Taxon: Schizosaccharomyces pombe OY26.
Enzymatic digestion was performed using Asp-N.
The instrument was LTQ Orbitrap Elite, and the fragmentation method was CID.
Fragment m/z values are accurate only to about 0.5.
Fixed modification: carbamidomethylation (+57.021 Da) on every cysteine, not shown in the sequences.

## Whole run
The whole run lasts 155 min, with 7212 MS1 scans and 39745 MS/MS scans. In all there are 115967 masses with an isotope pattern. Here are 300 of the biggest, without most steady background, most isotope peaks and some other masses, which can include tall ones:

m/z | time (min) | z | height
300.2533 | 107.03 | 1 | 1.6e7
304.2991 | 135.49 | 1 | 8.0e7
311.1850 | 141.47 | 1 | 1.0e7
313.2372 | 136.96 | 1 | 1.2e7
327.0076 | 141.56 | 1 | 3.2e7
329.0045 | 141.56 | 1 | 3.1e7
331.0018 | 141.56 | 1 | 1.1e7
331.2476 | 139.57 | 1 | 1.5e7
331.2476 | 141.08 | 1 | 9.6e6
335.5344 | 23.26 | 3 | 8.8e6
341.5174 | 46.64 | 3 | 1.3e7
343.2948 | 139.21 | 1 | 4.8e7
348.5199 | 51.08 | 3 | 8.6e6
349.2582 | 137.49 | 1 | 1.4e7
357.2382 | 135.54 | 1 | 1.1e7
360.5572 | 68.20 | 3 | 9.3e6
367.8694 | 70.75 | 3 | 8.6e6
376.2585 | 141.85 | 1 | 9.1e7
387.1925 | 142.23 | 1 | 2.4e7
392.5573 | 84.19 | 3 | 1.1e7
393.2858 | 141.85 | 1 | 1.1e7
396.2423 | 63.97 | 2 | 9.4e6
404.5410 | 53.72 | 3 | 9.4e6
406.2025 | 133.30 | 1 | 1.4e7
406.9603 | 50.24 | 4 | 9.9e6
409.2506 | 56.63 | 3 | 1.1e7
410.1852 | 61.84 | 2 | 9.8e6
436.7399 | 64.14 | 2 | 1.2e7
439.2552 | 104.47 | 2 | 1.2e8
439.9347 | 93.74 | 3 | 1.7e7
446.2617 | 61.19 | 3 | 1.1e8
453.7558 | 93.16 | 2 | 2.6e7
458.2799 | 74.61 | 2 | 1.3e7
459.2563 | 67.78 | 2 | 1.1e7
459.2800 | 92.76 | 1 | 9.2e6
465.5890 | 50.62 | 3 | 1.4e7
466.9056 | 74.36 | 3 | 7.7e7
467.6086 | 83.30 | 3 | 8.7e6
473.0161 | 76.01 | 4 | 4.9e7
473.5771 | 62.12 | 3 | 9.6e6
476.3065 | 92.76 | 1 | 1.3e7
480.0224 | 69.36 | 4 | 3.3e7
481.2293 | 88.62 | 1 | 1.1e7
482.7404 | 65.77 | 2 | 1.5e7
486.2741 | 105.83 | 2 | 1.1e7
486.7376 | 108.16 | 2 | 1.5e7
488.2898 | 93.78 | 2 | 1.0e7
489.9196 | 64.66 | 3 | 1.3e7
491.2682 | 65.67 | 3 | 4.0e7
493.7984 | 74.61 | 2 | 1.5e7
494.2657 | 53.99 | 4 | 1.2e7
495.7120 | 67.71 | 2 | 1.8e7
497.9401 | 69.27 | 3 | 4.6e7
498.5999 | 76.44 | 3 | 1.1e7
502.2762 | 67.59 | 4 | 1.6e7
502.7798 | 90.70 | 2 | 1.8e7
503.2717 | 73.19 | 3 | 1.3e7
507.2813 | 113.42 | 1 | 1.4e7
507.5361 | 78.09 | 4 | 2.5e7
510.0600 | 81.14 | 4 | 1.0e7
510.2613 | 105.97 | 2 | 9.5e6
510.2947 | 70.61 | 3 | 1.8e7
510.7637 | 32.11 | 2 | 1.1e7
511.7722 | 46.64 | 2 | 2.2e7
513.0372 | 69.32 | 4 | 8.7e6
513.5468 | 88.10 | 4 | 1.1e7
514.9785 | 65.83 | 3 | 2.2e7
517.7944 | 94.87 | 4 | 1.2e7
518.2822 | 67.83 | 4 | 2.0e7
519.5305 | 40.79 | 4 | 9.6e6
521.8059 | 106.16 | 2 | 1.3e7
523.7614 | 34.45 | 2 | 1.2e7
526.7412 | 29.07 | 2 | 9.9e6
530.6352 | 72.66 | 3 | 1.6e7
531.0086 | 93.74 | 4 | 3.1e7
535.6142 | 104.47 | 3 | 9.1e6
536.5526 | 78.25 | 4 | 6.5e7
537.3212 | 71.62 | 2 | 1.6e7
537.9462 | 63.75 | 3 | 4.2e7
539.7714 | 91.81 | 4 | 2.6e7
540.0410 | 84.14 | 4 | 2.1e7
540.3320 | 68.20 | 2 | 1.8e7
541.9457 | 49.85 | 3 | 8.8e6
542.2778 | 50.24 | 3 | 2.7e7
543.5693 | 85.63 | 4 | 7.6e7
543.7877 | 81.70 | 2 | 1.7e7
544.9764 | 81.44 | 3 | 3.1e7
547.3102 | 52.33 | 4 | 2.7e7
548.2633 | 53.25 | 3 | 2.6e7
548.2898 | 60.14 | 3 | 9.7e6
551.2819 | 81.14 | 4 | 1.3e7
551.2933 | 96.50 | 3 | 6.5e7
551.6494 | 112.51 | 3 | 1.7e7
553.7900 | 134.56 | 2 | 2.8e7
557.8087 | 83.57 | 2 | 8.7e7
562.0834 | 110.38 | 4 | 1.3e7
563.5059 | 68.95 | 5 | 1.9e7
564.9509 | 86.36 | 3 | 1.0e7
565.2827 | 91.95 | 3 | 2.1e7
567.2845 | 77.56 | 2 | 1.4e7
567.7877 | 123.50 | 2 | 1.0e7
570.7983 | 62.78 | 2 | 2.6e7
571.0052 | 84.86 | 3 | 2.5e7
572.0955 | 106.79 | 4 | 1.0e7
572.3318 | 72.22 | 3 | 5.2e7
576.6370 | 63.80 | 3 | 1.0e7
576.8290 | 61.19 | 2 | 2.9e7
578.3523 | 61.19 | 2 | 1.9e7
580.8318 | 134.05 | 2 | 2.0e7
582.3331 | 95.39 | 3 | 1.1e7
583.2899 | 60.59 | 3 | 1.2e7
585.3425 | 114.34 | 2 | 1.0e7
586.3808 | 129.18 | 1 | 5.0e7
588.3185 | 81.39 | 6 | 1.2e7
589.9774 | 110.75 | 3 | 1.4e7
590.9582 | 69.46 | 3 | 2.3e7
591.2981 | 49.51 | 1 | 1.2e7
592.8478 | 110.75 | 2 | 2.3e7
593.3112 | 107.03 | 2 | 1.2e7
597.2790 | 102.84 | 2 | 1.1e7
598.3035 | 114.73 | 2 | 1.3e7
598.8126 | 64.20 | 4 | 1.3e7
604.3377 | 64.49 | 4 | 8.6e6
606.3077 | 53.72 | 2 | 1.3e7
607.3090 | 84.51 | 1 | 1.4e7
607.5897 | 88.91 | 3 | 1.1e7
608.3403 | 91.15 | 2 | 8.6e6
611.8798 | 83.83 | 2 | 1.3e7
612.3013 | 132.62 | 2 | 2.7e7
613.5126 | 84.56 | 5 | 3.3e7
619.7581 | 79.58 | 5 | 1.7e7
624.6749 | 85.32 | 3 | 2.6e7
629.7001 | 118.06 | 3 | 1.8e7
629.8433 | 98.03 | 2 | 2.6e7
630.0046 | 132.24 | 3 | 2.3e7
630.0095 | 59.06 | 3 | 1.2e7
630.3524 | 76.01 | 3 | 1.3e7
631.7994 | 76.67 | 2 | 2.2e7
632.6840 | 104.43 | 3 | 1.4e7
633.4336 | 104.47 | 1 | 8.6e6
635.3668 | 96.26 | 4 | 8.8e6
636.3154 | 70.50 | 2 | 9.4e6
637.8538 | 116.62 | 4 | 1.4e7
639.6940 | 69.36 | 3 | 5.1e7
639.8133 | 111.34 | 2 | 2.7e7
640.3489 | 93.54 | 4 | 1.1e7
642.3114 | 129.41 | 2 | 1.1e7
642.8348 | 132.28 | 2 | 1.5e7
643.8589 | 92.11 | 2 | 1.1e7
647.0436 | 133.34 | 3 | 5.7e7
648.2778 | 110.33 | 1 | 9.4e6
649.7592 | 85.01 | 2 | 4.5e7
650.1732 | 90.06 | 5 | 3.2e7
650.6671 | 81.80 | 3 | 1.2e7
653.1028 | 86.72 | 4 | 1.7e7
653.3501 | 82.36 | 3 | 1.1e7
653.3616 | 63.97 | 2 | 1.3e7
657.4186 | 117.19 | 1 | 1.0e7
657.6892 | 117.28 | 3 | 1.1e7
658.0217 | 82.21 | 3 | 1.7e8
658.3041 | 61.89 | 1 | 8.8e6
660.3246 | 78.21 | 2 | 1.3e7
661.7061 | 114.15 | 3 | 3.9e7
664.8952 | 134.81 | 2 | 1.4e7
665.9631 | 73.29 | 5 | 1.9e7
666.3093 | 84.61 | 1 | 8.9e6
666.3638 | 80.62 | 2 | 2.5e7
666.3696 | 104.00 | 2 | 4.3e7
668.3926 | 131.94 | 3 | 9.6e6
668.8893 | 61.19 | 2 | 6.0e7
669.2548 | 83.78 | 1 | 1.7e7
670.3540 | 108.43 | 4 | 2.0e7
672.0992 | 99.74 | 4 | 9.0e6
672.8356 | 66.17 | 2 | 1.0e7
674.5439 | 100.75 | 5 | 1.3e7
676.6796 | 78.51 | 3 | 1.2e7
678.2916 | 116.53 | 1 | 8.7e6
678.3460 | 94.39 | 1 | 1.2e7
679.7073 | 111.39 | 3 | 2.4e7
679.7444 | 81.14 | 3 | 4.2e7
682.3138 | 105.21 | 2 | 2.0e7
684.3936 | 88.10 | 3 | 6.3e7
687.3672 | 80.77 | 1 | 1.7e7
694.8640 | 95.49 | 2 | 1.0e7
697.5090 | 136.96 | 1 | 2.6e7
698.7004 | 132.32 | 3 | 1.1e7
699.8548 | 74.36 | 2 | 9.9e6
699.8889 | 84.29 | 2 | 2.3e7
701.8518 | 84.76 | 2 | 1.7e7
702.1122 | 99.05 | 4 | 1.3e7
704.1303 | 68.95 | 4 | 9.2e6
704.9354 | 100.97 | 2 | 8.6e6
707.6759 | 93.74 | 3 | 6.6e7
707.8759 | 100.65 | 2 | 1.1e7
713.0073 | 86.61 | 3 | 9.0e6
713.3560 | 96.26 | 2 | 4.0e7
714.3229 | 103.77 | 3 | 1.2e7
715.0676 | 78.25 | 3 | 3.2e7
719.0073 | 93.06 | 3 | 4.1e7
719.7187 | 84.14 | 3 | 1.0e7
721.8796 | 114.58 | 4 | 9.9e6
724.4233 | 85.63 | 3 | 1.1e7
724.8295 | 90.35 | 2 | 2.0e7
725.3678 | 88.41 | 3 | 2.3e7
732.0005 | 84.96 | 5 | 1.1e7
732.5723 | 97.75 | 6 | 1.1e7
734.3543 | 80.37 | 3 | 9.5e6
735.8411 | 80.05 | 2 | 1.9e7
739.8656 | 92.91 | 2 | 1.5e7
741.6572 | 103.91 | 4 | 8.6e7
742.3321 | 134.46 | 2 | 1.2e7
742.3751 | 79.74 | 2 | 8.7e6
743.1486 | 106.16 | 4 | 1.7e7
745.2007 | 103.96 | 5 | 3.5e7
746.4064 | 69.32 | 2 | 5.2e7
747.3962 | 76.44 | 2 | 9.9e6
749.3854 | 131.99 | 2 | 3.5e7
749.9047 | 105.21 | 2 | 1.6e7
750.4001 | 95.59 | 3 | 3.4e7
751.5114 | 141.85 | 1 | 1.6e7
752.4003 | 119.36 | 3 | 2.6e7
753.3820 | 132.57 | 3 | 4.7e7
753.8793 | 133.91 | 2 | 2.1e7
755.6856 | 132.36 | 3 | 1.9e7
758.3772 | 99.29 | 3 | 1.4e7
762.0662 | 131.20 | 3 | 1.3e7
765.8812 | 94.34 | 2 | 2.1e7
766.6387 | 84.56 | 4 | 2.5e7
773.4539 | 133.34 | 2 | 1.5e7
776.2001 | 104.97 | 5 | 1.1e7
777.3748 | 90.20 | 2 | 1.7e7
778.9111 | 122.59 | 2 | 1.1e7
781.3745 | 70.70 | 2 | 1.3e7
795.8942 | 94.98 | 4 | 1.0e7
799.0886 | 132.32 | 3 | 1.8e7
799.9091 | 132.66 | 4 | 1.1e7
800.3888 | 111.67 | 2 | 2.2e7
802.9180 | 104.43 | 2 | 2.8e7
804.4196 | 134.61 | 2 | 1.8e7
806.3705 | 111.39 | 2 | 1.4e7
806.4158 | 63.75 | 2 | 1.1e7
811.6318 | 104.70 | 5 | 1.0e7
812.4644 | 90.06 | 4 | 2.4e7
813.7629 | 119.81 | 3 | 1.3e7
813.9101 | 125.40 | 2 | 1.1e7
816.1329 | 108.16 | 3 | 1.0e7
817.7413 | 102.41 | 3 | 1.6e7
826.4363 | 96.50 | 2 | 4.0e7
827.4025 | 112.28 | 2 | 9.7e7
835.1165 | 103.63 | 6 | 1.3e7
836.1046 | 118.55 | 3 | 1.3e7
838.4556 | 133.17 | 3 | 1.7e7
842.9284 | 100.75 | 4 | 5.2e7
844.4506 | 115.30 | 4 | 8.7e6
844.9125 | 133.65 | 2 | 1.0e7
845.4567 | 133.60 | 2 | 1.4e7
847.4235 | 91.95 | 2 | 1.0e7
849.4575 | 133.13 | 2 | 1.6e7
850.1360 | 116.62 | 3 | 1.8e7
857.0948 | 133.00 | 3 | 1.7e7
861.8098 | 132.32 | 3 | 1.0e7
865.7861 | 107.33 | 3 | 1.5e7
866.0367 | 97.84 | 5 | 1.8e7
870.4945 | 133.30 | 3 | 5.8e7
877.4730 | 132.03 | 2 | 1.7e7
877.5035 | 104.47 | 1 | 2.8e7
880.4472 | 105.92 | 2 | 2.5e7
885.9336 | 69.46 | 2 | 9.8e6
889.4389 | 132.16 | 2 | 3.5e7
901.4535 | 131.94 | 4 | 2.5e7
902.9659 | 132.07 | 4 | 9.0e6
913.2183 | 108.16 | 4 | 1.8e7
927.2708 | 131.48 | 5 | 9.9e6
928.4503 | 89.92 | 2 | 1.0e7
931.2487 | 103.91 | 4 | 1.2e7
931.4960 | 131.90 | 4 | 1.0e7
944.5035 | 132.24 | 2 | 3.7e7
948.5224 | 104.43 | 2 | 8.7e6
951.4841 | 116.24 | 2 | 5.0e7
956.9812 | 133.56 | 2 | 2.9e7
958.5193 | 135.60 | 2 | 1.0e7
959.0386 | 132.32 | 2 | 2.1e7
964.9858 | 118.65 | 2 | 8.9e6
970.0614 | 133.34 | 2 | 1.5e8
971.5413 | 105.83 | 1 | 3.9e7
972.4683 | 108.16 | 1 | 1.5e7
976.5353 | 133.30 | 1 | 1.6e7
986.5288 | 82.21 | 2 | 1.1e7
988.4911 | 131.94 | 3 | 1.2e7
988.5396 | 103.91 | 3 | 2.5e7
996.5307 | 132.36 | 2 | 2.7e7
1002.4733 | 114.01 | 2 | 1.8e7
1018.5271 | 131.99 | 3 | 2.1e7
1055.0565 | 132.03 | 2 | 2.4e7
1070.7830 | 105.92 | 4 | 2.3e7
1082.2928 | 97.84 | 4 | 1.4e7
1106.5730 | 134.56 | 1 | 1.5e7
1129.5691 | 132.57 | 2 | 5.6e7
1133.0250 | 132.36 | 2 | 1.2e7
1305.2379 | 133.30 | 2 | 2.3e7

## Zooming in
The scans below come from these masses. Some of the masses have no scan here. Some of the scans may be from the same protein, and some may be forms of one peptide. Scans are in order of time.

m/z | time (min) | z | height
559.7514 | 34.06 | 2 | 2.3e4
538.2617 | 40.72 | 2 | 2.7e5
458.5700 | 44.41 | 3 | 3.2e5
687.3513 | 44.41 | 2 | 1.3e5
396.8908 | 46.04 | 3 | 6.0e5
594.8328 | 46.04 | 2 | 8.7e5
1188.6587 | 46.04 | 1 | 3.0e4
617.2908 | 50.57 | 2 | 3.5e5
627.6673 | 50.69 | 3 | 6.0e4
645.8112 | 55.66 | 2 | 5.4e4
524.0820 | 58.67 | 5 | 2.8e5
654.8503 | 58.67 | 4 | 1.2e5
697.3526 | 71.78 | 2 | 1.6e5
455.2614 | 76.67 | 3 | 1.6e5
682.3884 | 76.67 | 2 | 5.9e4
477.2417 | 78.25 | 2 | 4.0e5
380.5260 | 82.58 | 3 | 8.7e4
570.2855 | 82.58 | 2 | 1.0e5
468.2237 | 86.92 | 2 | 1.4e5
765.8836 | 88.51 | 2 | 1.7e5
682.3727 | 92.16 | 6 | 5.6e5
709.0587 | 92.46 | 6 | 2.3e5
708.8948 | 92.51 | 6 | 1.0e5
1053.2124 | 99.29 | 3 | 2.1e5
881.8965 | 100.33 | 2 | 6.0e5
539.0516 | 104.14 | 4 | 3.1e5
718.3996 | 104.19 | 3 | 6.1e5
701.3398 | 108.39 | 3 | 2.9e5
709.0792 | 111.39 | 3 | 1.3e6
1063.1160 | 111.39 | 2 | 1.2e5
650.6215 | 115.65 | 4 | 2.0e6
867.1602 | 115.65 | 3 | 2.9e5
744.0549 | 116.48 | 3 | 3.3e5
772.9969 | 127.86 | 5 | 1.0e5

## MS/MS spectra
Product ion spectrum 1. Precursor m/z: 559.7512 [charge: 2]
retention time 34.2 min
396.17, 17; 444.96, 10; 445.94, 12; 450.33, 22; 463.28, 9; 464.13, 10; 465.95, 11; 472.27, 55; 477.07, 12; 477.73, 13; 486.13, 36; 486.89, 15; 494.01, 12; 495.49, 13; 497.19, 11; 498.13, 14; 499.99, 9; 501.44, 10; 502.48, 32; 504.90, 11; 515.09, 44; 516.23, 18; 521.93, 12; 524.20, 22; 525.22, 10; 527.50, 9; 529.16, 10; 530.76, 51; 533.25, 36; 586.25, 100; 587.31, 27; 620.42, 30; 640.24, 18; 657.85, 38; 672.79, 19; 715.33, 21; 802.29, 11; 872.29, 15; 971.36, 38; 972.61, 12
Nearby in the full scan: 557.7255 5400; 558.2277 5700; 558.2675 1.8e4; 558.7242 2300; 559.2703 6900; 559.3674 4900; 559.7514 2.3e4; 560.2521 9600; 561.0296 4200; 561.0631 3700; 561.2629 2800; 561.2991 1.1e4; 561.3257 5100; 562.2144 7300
Sequences that fit: {"DSNSEPKNVE": 0.99}
Source protein: Shk1 kinase-binding protein 15 (skb15, O74453)
Peak assignments:
586.25 y5
515.09 b5-18
971.36 b9
486.13 b9^2
533.25 b5
502.48 y9^2
587.31 y5 iso1
715.33 y6
516.23 b5-18 iso1
872.29 b8
802.29 y7

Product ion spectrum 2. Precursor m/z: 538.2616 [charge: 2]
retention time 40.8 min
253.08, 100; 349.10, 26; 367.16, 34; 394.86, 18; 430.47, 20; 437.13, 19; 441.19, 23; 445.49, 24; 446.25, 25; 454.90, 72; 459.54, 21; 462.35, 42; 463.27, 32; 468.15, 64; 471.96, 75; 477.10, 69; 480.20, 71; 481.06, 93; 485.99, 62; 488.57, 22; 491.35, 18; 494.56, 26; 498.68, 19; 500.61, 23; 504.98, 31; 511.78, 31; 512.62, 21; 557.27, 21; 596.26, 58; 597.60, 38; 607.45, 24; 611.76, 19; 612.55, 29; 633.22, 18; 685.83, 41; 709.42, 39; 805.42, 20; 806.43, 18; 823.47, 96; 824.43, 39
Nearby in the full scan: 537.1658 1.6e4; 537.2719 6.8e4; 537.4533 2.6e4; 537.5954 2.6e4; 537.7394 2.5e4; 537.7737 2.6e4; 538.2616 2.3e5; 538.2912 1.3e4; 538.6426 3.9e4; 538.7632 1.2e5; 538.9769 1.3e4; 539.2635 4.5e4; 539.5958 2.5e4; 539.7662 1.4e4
Sequences that fit: {"DHNIKSQFS": 0.99}
Source protein: Putative D-3-phosphoglycerate dehydrogenase (SPCC364.07, P87228)
Peak assignments:
253.08 y2 or b2
823.47 y7
480.20 b4
468.15 y4
596.26 y5
709.42 y6
824.43 y7 iso1
367.16 b3
349.10 b3-18
805.42 b7-18 or y7-18

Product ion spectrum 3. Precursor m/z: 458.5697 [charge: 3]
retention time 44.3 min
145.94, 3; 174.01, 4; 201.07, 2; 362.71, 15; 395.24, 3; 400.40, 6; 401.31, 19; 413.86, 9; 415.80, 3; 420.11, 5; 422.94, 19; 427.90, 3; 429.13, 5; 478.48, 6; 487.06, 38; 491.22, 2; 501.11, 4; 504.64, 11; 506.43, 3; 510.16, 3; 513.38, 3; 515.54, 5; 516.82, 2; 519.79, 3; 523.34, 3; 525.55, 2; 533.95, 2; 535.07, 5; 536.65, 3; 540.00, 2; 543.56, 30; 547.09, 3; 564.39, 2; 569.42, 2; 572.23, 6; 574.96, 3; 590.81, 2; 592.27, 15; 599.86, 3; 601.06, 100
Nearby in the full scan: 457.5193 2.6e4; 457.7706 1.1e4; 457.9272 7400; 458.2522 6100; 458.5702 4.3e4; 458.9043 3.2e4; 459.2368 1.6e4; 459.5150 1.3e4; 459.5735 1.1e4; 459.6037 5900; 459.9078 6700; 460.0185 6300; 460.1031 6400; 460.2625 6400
Sequences that fit: {"(+42.01)-MDIKGGRRGNVE": 0.99}
Source protein: Putative D-3-phosphoglycerate dehydrogenase (SPCC364.07, P87228)
Peak assignments:
601.06 y11^2
487.06 y9^2
543.56 y10^2
422.94 y8^2
362.71 y10^3
592.27 y11-17^2 or y11-18^2
413.86 y8-18^2
174.01 b1

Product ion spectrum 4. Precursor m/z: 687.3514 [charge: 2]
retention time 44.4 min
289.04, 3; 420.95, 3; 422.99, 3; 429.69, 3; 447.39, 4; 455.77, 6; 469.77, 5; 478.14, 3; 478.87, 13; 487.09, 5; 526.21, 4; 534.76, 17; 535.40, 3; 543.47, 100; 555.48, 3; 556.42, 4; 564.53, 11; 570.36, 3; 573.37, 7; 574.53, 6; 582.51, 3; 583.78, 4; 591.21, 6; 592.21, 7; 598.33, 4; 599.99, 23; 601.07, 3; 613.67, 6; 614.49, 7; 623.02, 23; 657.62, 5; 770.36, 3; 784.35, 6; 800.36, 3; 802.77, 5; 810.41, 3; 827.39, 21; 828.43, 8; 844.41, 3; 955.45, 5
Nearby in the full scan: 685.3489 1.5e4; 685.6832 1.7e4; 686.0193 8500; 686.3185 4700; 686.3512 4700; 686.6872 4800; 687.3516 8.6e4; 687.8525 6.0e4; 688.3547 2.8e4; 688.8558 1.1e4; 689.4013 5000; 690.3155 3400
Sequences that fit: {"(+42.01)-MDIKGGRRGNVE": 0.99}
Source protein: Putative D-3-phosphoglycerate dehydrogenase (SPCC364.07, P87228)
Peak assignments:
543.47 y10^2
827.39 y8-17
534.76 y10-18^2 or y10-17^2
478.87 b8^2
564.53 b10^2
828.43 y8-17 iso1
955.45 y9-17
800.36 b7
770.36 y7-17
844.41 y8
570.36 b5-17
289.04 b2

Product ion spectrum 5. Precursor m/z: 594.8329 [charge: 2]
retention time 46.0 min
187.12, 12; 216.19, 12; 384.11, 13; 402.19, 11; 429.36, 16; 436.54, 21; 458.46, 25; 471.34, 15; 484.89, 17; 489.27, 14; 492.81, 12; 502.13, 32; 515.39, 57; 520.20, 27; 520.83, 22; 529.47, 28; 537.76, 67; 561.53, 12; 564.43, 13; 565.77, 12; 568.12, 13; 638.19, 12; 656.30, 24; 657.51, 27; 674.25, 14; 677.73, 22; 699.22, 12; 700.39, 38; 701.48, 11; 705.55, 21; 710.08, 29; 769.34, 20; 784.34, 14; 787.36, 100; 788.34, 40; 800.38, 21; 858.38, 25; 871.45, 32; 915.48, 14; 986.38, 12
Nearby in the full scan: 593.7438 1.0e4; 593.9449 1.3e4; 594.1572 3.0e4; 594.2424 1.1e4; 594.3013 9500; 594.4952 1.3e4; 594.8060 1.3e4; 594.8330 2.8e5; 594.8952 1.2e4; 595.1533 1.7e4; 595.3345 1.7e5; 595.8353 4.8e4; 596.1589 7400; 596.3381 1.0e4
Sequences that fit: {"DASKSGKIAGAAI": 0.99}
Source protein: Putative D-3-phosphoglycerate dehydrogenase (SPCC364.07, P87228)
Peak assignments:
787.36 y9
537.76 y12^2
515.39 y6
788.34 y9 iso1
700.39 y8
502.13 y11^2
858.38 b9
458.46 y10^2 or b10^2
656.30 b7-18
769.34 b8-18
489.27 b5
674.25 b7
915.48 y10
384.11 b4-18
187.12 b2
986.38 b11
402.19 y5 or b4
701.48 y8 iso1

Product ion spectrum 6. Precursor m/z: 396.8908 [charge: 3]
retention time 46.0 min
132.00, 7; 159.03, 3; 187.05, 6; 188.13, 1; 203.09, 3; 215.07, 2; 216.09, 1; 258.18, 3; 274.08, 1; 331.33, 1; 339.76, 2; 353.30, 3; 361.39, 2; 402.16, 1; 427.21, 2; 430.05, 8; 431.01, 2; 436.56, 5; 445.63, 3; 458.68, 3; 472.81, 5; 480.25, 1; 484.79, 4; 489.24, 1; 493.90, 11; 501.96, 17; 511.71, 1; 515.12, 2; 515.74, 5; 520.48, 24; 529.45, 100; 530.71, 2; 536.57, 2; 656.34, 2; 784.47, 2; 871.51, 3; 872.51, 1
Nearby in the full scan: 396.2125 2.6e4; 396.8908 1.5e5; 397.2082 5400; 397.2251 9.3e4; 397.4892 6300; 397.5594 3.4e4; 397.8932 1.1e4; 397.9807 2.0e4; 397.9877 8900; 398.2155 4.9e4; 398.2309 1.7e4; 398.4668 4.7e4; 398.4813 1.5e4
Sequences that fit: {"DASKSGKIAGAAI": 0.99}
Source protein: Putative D-3-phosphoglycerate dehydrogenase (SPCC364.07, P87228)
Peak assignments:
529.45 b12^2
520.48 b12-18^2
501.96 y11^2
493.90 b11^2
430.05 b9^2
132.00 y1
187.05 b2
484.79 b11-18^2
159.03 a2
203.09 y2
656.34 b7-18

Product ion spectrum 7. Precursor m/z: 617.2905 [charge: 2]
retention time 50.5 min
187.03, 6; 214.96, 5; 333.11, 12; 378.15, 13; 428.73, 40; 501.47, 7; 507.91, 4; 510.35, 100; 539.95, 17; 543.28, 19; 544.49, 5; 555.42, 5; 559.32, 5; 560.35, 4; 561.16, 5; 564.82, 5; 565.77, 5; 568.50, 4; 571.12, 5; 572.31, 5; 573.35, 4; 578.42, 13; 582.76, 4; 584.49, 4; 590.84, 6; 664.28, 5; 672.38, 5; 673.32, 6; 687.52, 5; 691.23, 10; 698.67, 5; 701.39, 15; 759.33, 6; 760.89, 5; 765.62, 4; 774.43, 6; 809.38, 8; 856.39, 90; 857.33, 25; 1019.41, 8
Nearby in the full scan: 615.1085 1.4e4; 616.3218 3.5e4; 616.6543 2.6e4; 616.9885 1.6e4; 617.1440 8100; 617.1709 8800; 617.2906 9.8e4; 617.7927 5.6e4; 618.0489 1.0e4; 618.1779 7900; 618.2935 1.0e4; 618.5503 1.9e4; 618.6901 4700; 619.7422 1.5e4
Sequences that fit: {"DVYPSEPAGNGK": 0.99}
Source protein: Putative D-3-phosphoglycerate dehydrogenase (SPCC364.07, P87228)
Peak assignments:
510.35 y10^2
856.39 y9
428.73 y9^2
857.33 y9 iso1
543.28 y6
378.15 b3
691.23 b6
1019.41 y10
673.32 b6-18
759.33 y8
214.96 b2
672.38 y7

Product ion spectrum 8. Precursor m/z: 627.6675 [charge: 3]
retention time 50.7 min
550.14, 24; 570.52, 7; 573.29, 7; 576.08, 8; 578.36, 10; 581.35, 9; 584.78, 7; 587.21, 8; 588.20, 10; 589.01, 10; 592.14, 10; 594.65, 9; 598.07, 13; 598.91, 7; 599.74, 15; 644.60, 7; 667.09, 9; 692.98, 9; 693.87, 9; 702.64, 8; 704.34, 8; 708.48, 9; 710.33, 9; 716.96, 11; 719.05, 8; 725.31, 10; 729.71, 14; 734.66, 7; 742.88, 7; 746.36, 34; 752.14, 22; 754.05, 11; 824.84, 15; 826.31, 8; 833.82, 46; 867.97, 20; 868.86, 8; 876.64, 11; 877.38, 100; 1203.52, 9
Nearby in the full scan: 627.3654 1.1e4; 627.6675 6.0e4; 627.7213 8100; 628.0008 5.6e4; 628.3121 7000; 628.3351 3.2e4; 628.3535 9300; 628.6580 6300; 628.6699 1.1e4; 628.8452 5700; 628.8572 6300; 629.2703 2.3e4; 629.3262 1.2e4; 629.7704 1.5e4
Sequences that fit: {"KSYSQAPARTLKPFASE": 0.99}
Source protein: Putative D-3-phosphoglycerate dehydrogenase (SPCC364.07, P87228)
Peak assignments:
877.38 y16^2
833.82 y15^2
752.14 y14^2
867.97 b16^2 or y16-18^2
708.48 y13^2
644.60 y12^2

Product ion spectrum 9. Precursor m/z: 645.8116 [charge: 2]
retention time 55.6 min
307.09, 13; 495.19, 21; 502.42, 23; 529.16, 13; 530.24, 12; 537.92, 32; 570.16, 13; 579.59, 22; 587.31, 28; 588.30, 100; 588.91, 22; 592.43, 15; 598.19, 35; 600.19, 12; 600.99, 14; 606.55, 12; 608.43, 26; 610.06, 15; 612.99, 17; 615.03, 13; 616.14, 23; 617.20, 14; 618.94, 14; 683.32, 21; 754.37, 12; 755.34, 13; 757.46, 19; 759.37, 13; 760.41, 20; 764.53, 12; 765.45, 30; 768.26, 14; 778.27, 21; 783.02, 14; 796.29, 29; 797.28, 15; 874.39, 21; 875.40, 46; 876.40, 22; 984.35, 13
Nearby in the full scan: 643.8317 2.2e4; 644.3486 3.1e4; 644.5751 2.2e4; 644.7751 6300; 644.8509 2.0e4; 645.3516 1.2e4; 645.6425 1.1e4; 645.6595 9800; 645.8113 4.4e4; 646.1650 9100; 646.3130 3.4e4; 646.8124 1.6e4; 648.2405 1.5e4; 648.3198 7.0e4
Sequences that fit: {"DRTYFITSCK": 0.99}
Source protein: Eukaryotic translation initiation factor 3 subunit I (sum1, P79083)
Peak assignments:
588.30 y9^2
796.29 b6
608.43 y5
778.27 b6-18
495.19 y4
683.32 b5
797.28 b6 iso1
755.34 y6
984.35 b8
307.09 y2

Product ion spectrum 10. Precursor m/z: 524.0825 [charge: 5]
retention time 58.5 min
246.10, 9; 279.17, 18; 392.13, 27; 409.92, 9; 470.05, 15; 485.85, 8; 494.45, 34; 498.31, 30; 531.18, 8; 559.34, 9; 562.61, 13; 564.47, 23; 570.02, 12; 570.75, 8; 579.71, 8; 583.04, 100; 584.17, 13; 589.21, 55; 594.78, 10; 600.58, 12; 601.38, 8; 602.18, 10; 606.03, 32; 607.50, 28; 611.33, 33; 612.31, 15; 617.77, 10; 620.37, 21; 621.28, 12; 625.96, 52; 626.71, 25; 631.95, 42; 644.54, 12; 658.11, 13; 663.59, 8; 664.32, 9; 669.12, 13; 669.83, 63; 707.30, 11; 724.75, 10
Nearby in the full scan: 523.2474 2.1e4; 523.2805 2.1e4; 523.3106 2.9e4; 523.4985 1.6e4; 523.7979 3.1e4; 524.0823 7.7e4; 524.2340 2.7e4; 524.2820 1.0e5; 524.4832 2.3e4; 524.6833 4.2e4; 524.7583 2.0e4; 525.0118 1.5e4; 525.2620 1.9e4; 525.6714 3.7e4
Sequences that fit: {"MRPIILQGHERPLTQIKYNHDG": 0.90}
Source protein: Eukaryotic translation initiation factor 3 subunit I (sum1, P79083)
Peak assignments:
589.21 y15^3
631.95 y16^3
611.33 b5
498.31 b4
612.31 b5 iso1

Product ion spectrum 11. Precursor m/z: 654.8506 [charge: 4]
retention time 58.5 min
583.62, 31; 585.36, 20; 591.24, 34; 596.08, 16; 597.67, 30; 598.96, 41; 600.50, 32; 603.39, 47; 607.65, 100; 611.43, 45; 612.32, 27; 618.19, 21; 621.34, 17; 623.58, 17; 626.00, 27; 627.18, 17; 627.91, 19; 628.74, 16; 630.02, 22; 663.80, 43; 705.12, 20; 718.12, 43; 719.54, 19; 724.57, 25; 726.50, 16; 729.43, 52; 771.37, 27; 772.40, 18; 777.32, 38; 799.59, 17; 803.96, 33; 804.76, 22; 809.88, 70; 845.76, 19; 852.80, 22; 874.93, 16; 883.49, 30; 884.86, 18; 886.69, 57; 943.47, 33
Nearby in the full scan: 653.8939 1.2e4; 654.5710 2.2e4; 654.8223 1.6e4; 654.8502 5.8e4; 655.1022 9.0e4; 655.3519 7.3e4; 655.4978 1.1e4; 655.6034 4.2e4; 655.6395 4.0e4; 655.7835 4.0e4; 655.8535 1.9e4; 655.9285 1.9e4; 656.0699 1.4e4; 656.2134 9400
Sequences that fit: {"MRPIILQGHERPLTQIKYNHDG": 0.90}
Source protein: Eukaryotic translation initiation factor 3 subunit I (sum1, P79083)
Peak assignments:
611.43 b5
591.24 b15^3
724.57 b6

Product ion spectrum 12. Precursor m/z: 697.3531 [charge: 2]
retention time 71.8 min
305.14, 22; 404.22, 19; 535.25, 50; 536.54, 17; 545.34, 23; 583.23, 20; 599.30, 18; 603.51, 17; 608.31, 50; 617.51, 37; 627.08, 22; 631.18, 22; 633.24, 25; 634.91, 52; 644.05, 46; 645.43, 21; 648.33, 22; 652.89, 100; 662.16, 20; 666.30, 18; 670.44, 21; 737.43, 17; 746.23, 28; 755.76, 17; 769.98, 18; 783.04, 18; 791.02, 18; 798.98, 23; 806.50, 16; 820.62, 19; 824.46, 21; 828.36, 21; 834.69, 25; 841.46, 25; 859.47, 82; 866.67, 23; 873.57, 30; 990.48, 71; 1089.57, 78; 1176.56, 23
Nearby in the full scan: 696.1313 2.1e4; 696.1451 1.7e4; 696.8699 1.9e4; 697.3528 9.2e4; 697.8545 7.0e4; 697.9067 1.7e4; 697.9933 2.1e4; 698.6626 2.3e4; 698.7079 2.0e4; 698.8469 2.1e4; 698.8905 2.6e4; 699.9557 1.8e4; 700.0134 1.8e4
Sequences that fit: {"DINKSSTLMVSGAA": 0.99}
Source protein: Eukaryotic translation initiation factor 3 subunit I (sum1, P79083)
Peak assignments:
652.89 b13^2
859.47 b8
1089.57 b10
990.48 b9
535.25 y6
617.51 b12^2
746.23 b7
841.46 b8-18
1176.56 b11
545.34 b10^2
648.33 y7
305.14 y4
645.43 b6
583.23 y12^2
404.22 y5

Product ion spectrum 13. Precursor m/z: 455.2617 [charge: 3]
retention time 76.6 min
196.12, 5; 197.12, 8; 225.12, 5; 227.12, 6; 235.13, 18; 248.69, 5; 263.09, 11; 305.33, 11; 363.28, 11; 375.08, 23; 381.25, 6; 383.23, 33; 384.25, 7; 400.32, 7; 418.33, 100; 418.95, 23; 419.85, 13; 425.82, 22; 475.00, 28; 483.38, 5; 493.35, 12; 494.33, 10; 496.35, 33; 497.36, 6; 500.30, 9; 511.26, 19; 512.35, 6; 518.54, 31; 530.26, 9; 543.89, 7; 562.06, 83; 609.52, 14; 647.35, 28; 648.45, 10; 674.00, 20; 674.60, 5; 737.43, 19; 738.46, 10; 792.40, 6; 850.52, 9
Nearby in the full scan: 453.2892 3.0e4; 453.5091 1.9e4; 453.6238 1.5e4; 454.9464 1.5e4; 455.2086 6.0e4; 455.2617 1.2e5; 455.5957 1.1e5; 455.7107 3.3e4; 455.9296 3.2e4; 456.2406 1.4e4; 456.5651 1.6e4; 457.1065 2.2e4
Sequences that fit: {"QLSSLPELLHRA": 0.99}
Source protein: Putative D-3-phosphoglycerate dehydrogenase (SPCC364.07, P87228)
Peak assignments:
418.33 y7^2
562.06 y10^2
383.23 y3
496.35 y4
518.54 y9^2
475.00 y8^2
375.08 y10^3
425.82 b11^3 or b8-18^2
737.43 b7-18
511.26 b5-18
609.52 y5
850.52 b8-18
384.25 y3 iso1
497.36 y4 iso1
248.69 y4^2
225.12 b2-17

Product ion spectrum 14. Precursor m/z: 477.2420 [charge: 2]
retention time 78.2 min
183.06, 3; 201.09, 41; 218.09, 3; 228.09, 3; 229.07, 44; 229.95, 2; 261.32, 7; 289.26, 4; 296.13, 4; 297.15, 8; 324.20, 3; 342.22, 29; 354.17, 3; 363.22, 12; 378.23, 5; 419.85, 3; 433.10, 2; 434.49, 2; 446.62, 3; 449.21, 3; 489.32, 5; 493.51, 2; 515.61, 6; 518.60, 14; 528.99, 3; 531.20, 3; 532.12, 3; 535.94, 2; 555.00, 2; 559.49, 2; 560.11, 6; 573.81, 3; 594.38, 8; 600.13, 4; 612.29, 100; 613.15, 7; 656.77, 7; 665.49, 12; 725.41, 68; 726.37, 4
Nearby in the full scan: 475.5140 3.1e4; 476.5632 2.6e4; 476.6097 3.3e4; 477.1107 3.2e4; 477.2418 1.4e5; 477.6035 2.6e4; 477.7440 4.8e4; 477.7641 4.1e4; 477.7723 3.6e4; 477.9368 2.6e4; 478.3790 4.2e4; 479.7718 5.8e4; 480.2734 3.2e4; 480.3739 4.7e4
Sequences that fit: {"DLLFSCAK": 0.99}
Source protein: Eukaryotic translation initiation factor 3 subunit I (sum1, P79083)
Peak assignments:
612.29 y5
725.41 y6
229.07 b2
201.09 a2
342.22 b3
363.22 y6^2
594.38 y5-18
613.15 y5 iso1
489.32 b4
378.23 y3
726.37 y6 iso1
324.20 b3-18
218.09 y2

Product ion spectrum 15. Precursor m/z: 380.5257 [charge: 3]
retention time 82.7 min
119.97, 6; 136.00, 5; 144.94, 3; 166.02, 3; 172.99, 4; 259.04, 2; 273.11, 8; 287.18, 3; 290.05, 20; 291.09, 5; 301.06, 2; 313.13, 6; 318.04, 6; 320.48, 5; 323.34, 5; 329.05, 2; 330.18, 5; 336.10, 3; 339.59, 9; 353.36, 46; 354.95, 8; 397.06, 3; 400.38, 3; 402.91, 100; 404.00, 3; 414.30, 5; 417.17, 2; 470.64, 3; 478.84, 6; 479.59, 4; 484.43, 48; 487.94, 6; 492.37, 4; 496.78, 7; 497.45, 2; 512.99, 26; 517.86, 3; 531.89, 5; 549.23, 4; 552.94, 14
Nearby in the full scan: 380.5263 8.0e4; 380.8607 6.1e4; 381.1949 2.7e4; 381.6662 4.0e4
Sequences that fit: {"DGYVRVHFF": 0.99}
Source protein: Eukaryotic translation initiation factor 3 subunit I (sum1, P79083)
Peak assignments:
402.91 y6^2
484.43 y7^2
353.36 y5^2
512.99 y8^2
313.13 y2
119.97 Imm-F
136.00 Imm-Y
549.23 y4
172.99 b2
166.02 y1
336.10 b3

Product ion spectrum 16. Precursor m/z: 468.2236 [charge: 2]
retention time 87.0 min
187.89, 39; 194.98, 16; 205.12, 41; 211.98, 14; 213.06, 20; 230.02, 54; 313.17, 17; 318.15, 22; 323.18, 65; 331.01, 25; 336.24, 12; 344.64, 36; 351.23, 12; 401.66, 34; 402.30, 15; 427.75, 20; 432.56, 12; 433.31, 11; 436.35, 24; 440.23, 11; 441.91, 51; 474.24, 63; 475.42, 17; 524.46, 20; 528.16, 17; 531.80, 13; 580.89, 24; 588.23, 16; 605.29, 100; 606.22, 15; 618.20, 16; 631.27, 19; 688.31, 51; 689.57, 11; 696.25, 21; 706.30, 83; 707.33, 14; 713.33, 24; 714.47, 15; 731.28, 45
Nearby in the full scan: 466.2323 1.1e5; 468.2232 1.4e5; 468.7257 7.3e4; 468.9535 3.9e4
Sequences that fit: {"DNTMRLW": 0.99}
Source protein: Eukaryotic translation initiation factor 3 subunit I (sum1, P79083)
Peak assignments:
605.29 y4
706.30 y5
474.24 y3
230.02 b2
731.28 b6
205.12 y1
331.01 b3
713.33 b6-18
318.15 y2
213.06 b2-17
475.42 y3 iso1
313.17 b3-18
618.20 b5
588.23 y4-17
606.22 y4 iso1
714.47 b6-18 iso1
211.98 b2-18
707.33 y5 iso1

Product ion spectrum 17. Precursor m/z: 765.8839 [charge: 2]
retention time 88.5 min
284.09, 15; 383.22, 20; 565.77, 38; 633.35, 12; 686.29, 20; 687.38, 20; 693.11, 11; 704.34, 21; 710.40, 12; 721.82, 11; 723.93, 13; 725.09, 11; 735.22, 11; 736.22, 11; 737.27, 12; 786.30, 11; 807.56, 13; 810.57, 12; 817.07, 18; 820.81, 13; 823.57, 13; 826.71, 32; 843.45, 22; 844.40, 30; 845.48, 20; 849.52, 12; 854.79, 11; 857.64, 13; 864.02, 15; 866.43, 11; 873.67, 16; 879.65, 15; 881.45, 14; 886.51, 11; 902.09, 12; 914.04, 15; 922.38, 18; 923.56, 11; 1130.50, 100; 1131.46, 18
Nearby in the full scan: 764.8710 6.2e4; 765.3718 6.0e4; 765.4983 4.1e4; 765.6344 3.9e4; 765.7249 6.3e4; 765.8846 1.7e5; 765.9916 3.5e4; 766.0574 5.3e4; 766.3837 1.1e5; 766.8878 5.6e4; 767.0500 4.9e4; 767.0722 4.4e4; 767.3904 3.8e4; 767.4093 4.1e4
Sequences that fit: {"DVSVPTDIANACIR": 0.90}
Source protein: Shk1 kinase-binding protein 15 (skb15, O74453)
Peak assignments:
1130.50 y10
565.77 y10^2
704.34 y6
686.29 y6-18 or a7
383.22 b4-18
1131.46 y10 iso1
284.09 b3-18
633.35 y5

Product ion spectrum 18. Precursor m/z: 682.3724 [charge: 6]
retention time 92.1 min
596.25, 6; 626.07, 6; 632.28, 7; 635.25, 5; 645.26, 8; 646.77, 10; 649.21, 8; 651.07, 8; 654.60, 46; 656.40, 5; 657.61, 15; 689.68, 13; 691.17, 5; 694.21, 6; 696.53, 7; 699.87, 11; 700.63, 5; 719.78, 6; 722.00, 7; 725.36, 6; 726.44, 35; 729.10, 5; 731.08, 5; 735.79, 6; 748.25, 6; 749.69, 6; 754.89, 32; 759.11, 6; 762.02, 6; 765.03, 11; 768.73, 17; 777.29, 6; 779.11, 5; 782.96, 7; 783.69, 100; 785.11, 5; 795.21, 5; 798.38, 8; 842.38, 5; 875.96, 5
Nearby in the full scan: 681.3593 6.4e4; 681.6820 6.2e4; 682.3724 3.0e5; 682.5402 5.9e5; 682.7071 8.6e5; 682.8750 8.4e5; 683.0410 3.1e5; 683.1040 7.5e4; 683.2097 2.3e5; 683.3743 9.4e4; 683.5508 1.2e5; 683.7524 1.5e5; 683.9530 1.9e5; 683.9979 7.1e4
Sequences that fit: {"DRNAARVLFVHRNVPGVLRQVNELFIDHNIKSQFS": 0.60, "something else": 0.40}
Source protein: Putative D-3-phosphoglycerate dehydrogenase (SPCC364.07, P87228), if the peptide is right
Peak assignments:
596.25 y5

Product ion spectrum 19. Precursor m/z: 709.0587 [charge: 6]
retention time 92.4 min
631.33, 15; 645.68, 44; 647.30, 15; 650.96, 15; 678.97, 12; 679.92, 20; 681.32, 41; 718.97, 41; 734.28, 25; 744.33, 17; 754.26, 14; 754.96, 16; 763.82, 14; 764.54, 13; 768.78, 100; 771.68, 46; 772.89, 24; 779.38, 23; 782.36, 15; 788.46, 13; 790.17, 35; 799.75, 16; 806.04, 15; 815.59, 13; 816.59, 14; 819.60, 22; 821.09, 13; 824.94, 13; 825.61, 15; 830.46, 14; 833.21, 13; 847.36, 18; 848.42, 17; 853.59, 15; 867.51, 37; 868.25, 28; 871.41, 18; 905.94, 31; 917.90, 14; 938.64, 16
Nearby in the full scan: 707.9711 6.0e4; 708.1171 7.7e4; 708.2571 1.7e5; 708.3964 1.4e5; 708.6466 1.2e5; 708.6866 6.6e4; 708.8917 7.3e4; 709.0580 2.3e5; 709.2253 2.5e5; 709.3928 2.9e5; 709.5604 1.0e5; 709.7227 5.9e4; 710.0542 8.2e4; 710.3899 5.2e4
Sequences that fit: {"DREFATRLSNVFVIGETGKSWISLPKGKGVKLSITEER picked at isotope +1": 0.90}
Source protein: Small ribosomal subunit protein eS4C (rps403, Q9P4W9) (or a close relative)
Peak assignments:
771.68 y14^2 or y21^3
718.97 b12^2
867.51 y24^3
734.28 y6
847.36 y7
647.30 y5
853.59 b15^2

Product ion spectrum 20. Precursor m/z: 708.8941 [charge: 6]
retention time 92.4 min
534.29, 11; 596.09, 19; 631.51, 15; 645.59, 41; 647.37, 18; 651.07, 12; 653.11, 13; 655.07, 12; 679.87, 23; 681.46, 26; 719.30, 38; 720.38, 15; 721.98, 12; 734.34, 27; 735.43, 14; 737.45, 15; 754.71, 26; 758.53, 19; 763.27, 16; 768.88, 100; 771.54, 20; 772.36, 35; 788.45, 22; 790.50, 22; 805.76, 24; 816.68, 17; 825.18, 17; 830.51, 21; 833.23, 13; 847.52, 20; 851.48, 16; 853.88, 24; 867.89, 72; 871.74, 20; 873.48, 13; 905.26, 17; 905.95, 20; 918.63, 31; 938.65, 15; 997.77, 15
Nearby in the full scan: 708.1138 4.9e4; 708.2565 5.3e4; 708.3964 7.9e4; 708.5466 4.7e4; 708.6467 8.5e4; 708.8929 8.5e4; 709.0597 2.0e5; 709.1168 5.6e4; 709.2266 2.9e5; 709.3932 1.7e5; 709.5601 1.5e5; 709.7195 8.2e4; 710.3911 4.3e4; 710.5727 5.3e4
Sequences that fit: {"DREFATRLSNVFVIGETGKSWISLPKGKGVKLSITEER": 0.90}
Source protein: Small ribosomal subunit protein eS4C (rps403, Q9P4W9) (or a close relative)
Peak assignments:
768.88 b13^2
867.89 y24^3
645.59 b11^2
719.30 b12^2
734.34 y6
847.52 y7
596.09 b10^2
647.37 y5
825.18 b14^2
735.43 y6 iso1
534.29 y4

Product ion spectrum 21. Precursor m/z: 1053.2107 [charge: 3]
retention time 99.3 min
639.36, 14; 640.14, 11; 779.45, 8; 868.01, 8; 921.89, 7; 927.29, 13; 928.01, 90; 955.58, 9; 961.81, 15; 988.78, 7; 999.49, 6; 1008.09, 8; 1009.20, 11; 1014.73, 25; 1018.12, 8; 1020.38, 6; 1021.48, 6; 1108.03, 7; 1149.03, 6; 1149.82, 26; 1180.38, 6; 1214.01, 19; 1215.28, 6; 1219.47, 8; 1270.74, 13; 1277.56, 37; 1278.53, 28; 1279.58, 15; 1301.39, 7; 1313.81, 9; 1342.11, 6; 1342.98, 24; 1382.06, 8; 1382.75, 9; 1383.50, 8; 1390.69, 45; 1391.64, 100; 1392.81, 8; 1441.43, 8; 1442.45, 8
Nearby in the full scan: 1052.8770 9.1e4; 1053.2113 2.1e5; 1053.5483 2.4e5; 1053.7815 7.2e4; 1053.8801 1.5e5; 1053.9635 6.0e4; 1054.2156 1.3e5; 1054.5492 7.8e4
Sequences that fit: {"DCTPGSLEALHQKLESLPCKINTRLLY picked at isotope +1": 0.45, "DCTPGSLEALHQ(+0.98)KLESLPCKINTRLLY": 0.35, "something else": 0.20}
Source protein: Putative D-3-phosphoglycerate dehydrogenase (SPCC364.07, P87228), if the peptide is right
Peak assignments (best match):
1390.69 y11
1277.56 y10
1278.53 y10 iso1
1014.73 y26^3
1214.01 y20^2
639.36 y10^2
1313.81 y22^2
779.45 y6
1441.43 y25^2
1342.11 y23^2
1020.38 y8
1149.03 y19^2

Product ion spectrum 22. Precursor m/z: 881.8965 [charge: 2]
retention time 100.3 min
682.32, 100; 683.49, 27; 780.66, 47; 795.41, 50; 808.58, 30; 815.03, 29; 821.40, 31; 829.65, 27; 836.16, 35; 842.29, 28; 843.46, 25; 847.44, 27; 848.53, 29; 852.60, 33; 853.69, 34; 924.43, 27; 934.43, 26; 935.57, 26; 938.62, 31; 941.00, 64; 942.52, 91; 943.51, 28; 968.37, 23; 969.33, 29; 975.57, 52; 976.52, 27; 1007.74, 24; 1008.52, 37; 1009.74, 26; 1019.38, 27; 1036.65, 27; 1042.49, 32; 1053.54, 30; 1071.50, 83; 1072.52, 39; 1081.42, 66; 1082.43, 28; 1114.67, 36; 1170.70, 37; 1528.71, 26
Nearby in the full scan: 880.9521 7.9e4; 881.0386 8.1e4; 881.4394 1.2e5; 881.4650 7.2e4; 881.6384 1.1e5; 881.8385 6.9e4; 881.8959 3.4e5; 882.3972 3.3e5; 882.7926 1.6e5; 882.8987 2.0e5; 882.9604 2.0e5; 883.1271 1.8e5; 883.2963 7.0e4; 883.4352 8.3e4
Sequences that fit: {"DEGYQVEFLKTSMSE": 0.99}
Source protein: Putative D-3-phosphoglycerate dehydrogenase (SPCC364.07, P87228)
Peak assignments:
682.32 y6
942.52 y8
1071.50 y9
1081.42 b9
795.41 y7
1072.52 y9 iso1
1170.70 y10
821.40 b7
808.58 b14^2
1053.54 y9-18 or a9
943.51 y8 iso1
1082.43 b9 iso1
924.43 y8-18
683.49 y6 iso1
1528.71 b13
968.37 b8

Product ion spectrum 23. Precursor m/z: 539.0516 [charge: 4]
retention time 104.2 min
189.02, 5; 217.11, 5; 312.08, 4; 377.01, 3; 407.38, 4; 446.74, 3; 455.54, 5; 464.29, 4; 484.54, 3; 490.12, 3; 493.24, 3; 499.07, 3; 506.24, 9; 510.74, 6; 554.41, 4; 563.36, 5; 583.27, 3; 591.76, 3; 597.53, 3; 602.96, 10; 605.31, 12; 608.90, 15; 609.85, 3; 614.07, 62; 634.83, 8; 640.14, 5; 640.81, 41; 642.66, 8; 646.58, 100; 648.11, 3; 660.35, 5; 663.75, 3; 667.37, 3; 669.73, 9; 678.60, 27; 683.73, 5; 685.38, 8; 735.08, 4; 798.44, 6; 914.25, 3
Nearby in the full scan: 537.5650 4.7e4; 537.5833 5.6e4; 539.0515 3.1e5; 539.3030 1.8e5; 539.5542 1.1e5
Sequences that fit: {"DTIKLNLETNKIESFIKF": 0.99}
Source protein: Small ribosomal subunit protein eS4C (rps403, Q9P4W9) (or a close relative)
Peak assignments:
646.58 y16^3
614.07 y10^2
678.60 y11^2
608.90 y15^3
605.31 y10-17^2 or y10-18^2
669.73 y11-18^2 or y11-17^2
685.38 b6
798.44 b7
217.11 b2
189.02 a2
735.08 y12^2
464.29 b8^2
407.38 y3
667.37 b6-18

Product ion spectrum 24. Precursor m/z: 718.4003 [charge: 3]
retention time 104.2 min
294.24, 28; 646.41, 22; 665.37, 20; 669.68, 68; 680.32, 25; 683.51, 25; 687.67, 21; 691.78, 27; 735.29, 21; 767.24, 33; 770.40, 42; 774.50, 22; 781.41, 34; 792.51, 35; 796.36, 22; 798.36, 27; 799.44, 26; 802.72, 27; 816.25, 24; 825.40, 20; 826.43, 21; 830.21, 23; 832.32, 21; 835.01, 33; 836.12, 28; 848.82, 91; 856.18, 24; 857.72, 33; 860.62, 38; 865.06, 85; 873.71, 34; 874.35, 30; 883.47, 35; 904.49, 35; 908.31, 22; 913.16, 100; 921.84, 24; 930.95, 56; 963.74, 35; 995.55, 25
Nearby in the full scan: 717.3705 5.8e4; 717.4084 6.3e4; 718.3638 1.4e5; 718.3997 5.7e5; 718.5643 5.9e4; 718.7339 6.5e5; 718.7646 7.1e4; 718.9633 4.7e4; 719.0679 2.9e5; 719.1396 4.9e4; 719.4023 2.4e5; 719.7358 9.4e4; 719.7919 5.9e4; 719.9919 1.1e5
Same neutral mass as scan 23, at another charge and at about the same time. The peaks in common include that scan's b7, y12^2 and y16^3.
Sequences that fit: {"DTIKLNLETNKIESFIKF": 0.90}
Source protein: Small ribosomal subunit protein eS4C (rps403, Q9P4W9) (or a close relative)
Peak assignments:
848.82 y14^2
865.06 b15-18^2
930.95 b16^2
770.40 y6
883.47 y7
873.71 b15^2
294.24 y2
798.36 b7
683.51 b12-18^2
680.32 y17^3
921.84 b16-18^2 or b16-17^2
646.41 y16^3
735.29 y12^2

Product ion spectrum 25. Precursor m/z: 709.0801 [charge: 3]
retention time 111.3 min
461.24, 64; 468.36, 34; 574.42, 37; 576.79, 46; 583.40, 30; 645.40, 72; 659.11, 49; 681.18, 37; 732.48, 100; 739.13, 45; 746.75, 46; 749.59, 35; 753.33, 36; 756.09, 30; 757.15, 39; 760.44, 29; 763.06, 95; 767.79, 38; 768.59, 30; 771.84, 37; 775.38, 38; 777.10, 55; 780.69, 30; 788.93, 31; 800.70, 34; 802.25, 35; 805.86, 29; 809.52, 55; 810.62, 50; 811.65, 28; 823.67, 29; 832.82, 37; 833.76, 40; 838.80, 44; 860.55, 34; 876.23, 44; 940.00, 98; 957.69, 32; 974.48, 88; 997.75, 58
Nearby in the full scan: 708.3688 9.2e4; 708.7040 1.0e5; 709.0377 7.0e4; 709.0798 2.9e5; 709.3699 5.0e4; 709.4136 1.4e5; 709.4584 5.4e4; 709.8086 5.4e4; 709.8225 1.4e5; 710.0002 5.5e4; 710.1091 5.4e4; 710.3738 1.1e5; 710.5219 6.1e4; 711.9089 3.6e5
Sequences that fit: {"DIKILLLENVNQSALSNLK": 0.99}
Source protein: Putative D-3-phosphoglycerate dehydrogenase (SPCC364.07, P87228)
Peak assignments:
732.48 y7
974.48 y9
645.40 y6
461.24 y4
809.52 b7
659.11 y12^2
574.42 y5
771.84 y14^2
860.55 y8
583.40 b5

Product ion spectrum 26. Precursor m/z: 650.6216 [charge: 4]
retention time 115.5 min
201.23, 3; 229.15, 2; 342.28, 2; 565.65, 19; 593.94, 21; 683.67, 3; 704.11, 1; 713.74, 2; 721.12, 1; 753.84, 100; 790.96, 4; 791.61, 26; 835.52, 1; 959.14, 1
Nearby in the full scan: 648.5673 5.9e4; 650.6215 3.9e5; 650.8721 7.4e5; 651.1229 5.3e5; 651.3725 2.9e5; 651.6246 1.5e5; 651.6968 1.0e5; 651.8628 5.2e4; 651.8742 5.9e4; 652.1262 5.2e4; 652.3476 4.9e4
Sequences that fit: {"DILPIMPLGSAKQLSSLPELLHRA": 0.60, "something else": 0.40}
Source protein: Putative D-3-phosphoglycerate dehydrogenase (SPCC364.07, P87228), if the peptide is right
Peak assignments:
753.84 y21^3
791.61 y22^3
201.23 a2
342.28 b3
835.52 y7

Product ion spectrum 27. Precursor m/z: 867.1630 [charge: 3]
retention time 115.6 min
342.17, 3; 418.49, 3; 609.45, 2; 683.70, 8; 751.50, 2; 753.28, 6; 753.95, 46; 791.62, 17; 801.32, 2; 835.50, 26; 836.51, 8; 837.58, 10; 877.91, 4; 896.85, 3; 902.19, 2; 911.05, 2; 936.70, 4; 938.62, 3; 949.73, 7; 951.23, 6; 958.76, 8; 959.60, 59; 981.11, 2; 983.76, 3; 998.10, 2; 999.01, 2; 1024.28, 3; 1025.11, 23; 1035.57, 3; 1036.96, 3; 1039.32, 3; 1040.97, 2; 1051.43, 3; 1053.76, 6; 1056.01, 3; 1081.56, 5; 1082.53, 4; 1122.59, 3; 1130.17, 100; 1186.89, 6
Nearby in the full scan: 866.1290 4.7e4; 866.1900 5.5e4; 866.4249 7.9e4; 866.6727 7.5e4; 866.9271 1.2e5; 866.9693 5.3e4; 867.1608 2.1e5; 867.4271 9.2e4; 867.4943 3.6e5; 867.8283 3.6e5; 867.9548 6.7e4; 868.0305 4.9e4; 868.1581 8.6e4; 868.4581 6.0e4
Sequences that fit: {"DILPIMPLGSAKQLSSLPELLHRA": 0.90}
Source protein: Putative D-3-phosphoglycerate dehydrogenase (SPCC364.07, P87228)
Peak assignments:
835.50 y7
837.58 b23^3
683.70 y19^3
958.76 y18^2
836.51 y7 iso1
1122.59 y10
1035.57 y9
342.17 b3
609.45 y5

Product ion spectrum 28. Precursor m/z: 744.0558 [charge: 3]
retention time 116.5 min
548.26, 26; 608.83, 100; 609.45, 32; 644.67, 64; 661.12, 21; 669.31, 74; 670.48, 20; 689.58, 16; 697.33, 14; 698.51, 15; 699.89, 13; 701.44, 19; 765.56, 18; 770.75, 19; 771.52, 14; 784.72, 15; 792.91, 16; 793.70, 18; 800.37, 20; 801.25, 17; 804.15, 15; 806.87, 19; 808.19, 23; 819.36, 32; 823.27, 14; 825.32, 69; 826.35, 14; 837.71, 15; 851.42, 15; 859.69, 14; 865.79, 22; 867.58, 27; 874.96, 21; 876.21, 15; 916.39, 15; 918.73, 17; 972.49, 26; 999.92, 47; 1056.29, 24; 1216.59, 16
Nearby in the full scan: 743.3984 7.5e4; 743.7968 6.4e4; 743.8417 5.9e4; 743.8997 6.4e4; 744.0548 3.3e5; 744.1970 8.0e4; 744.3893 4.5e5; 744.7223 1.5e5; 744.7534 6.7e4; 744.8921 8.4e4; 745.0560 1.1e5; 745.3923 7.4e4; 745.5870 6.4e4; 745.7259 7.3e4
Sequences that fit: {"DTTAKAIDVDSFEVIKTYLT": 0.85, "something else": 0.15}
Source protein: Eukaryotic translation initiation factor 3 subunit I (sum1, P79083)
Peak assignments:
999.92 b18^2
867.58 b16^2
1056.29 b19^2
701.44 b7
765.56 y13^2
837.71 y7
697.33 b13^2

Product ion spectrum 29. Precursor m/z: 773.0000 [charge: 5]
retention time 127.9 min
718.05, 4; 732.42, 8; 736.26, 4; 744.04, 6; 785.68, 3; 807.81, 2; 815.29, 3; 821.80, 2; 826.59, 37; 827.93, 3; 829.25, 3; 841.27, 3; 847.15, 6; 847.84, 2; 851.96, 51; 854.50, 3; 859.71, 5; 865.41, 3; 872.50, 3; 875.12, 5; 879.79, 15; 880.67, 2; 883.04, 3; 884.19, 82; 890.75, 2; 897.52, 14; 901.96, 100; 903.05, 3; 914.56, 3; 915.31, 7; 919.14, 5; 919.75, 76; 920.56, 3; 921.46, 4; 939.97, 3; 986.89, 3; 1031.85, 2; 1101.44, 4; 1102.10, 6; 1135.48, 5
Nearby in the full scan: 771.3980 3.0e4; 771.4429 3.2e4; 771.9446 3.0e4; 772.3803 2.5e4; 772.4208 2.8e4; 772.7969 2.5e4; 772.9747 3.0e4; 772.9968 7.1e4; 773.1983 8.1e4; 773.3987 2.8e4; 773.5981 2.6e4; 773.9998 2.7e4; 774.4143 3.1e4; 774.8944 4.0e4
Sequences that fit: {"DAAAETPLYVITTRESKATVAGWSYLSKFLFTGHE picked at isotope +1": 0.60, "something else": 0.40}
Source protein: Eukaryotic translation initiation factor 3 subunit I (sum1, P79083), if the peptide is right
Peak assignments: none

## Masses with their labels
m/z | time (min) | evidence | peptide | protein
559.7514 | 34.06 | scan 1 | DSNSEPKNVE | skb15
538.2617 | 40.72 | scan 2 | DHNIKSQFS | SPCC364.07
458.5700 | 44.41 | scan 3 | (+42.01)-MDIKGGRRGNVE | SPCC364.07
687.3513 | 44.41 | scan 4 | (+42.01)-MDIKGGRRGNVE | SPCC364.07
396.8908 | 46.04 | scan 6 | DASKSGKIAGAAI | SPCC364.07
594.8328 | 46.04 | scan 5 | DASKSGKIAGAAI | SPCC364.07
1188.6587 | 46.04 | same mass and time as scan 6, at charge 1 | DASKSGKIAGAAI | SPCC364.07
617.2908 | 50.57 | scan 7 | DVYPSEPAGNGK | SPCC364.07
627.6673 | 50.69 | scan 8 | KSYSQAPARTLKPFASE | SPCC364.07
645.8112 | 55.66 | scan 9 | DRTYFITSCK | sum1
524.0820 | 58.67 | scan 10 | MRPIILQGHERPLTQIKYNHDG | sum1
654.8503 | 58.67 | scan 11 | MRPIILQGHERPLTQIKYNHDG | sum1
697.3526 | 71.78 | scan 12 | DINKSSTLMVSGAA | sum1
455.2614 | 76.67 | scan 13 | QLSSLPELLHRA | SPCC364.07
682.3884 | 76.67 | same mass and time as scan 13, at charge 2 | QLSSLPELLHRA | SPCC364.07
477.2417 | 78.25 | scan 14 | DLLFSCAK | sum1
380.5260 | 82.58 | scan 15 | DGYVRVHFF | sum1
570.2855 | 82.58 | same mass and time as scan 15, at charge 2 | DGYVRVHFF | sum1
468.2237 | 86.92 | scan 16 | DNTMRLW | sum1
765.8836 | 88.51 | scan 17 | DVSVPTDIANACIR | skb15
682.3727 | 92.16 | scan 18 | DRNAARVLFVHRNVPGVLRQVNELFIDHNIKSQFS (uncertain) | SPCC364.07, if the peptide is right
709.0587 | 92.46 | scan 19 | DREFATRLSNVFVIGETGKSWISLPKGKGVKLSITEER picked at isotope +1 | rps403 (or a close relative)
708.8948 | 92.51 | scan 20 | DREFATRLSNVFVIGETGKSWISLPKGKGVKLSITEER | rps403 (or a close relative)
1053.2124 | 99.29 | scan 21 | DCTPGSLEALHQKLESLPCKINTRLLY picked at isotope +1 (only a guess) | SPCC364.07, if the peptide is right
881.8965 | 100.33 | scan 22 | DEGYQVEFLKTSMSE | SPCC364.07
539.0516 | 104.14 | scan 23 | DTIKLNLETNKIESFIKF | rps403 (or a close relative)
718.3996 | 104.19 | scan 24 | DTIKLNLETNKIESFIKF | rps403 (or a close relative)
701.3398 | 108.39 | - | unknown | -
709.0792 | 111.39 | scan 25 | DIKILLLENVNQSALSNLK | SPCC364.07
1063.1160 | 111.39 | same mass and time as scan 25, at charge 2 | DIKILLLENVNQSALSNLK | SPCC364.07
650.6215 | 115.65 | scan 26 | DILPIMPLGSAKQLSSLPELLHRA (uncertain) | SPCC364.07, if the peptide is right
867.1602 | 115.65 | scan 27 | DILPIMPLGSAKQLSSLPELLHRA | SPCC364.07
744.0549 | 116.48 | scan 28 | DTTAKAIDVDSFEVIKTYLT | sum1
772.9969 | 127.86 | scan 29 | DAAAETPLYVITTRESKATVAGWSYLSKFLFTGHE picked at isotope +1 (uncertain) | sum1, if the peptide is right

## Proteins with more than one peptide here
- Scans 1 and 17: 2 peptides of Shk1 kinase-binding protein 15 (skb15, O74453). These scans cover residues 70-83 and 291-300 of its 341 residues.
- Scans 2, 3, 4, 5, 6, 7, 8, 13, 22, 25 and 27: 9 peptides of Putative D-3-phosphoglycerate dehydrogenase (SPCC364.07, P87228). These scans cover residues 1-12, 38-88, 225-248, 295-319 and 417-425 of its 466 residues. Scans 18, 21 and 26 may belong here too.
- Scans 9, 10, 11, 12, 14, 15, 16 and 28: 7 peptides of Eukaryotic translation initiation factor 3 subunit I (sum1, P79083). These scans cover residues 1-30, 59-79, 202-231 and 309-317 of its 328 residues. Scan 29 may belong here too.
- Scans 19, 20, 23 and 24: 2 peptides of Small ribosomal subunit protein eS4C (rps403, Q9P4W9). These scans cover residues 158-175 and 215-252 of its 262 residues. Each could also come from a close relative.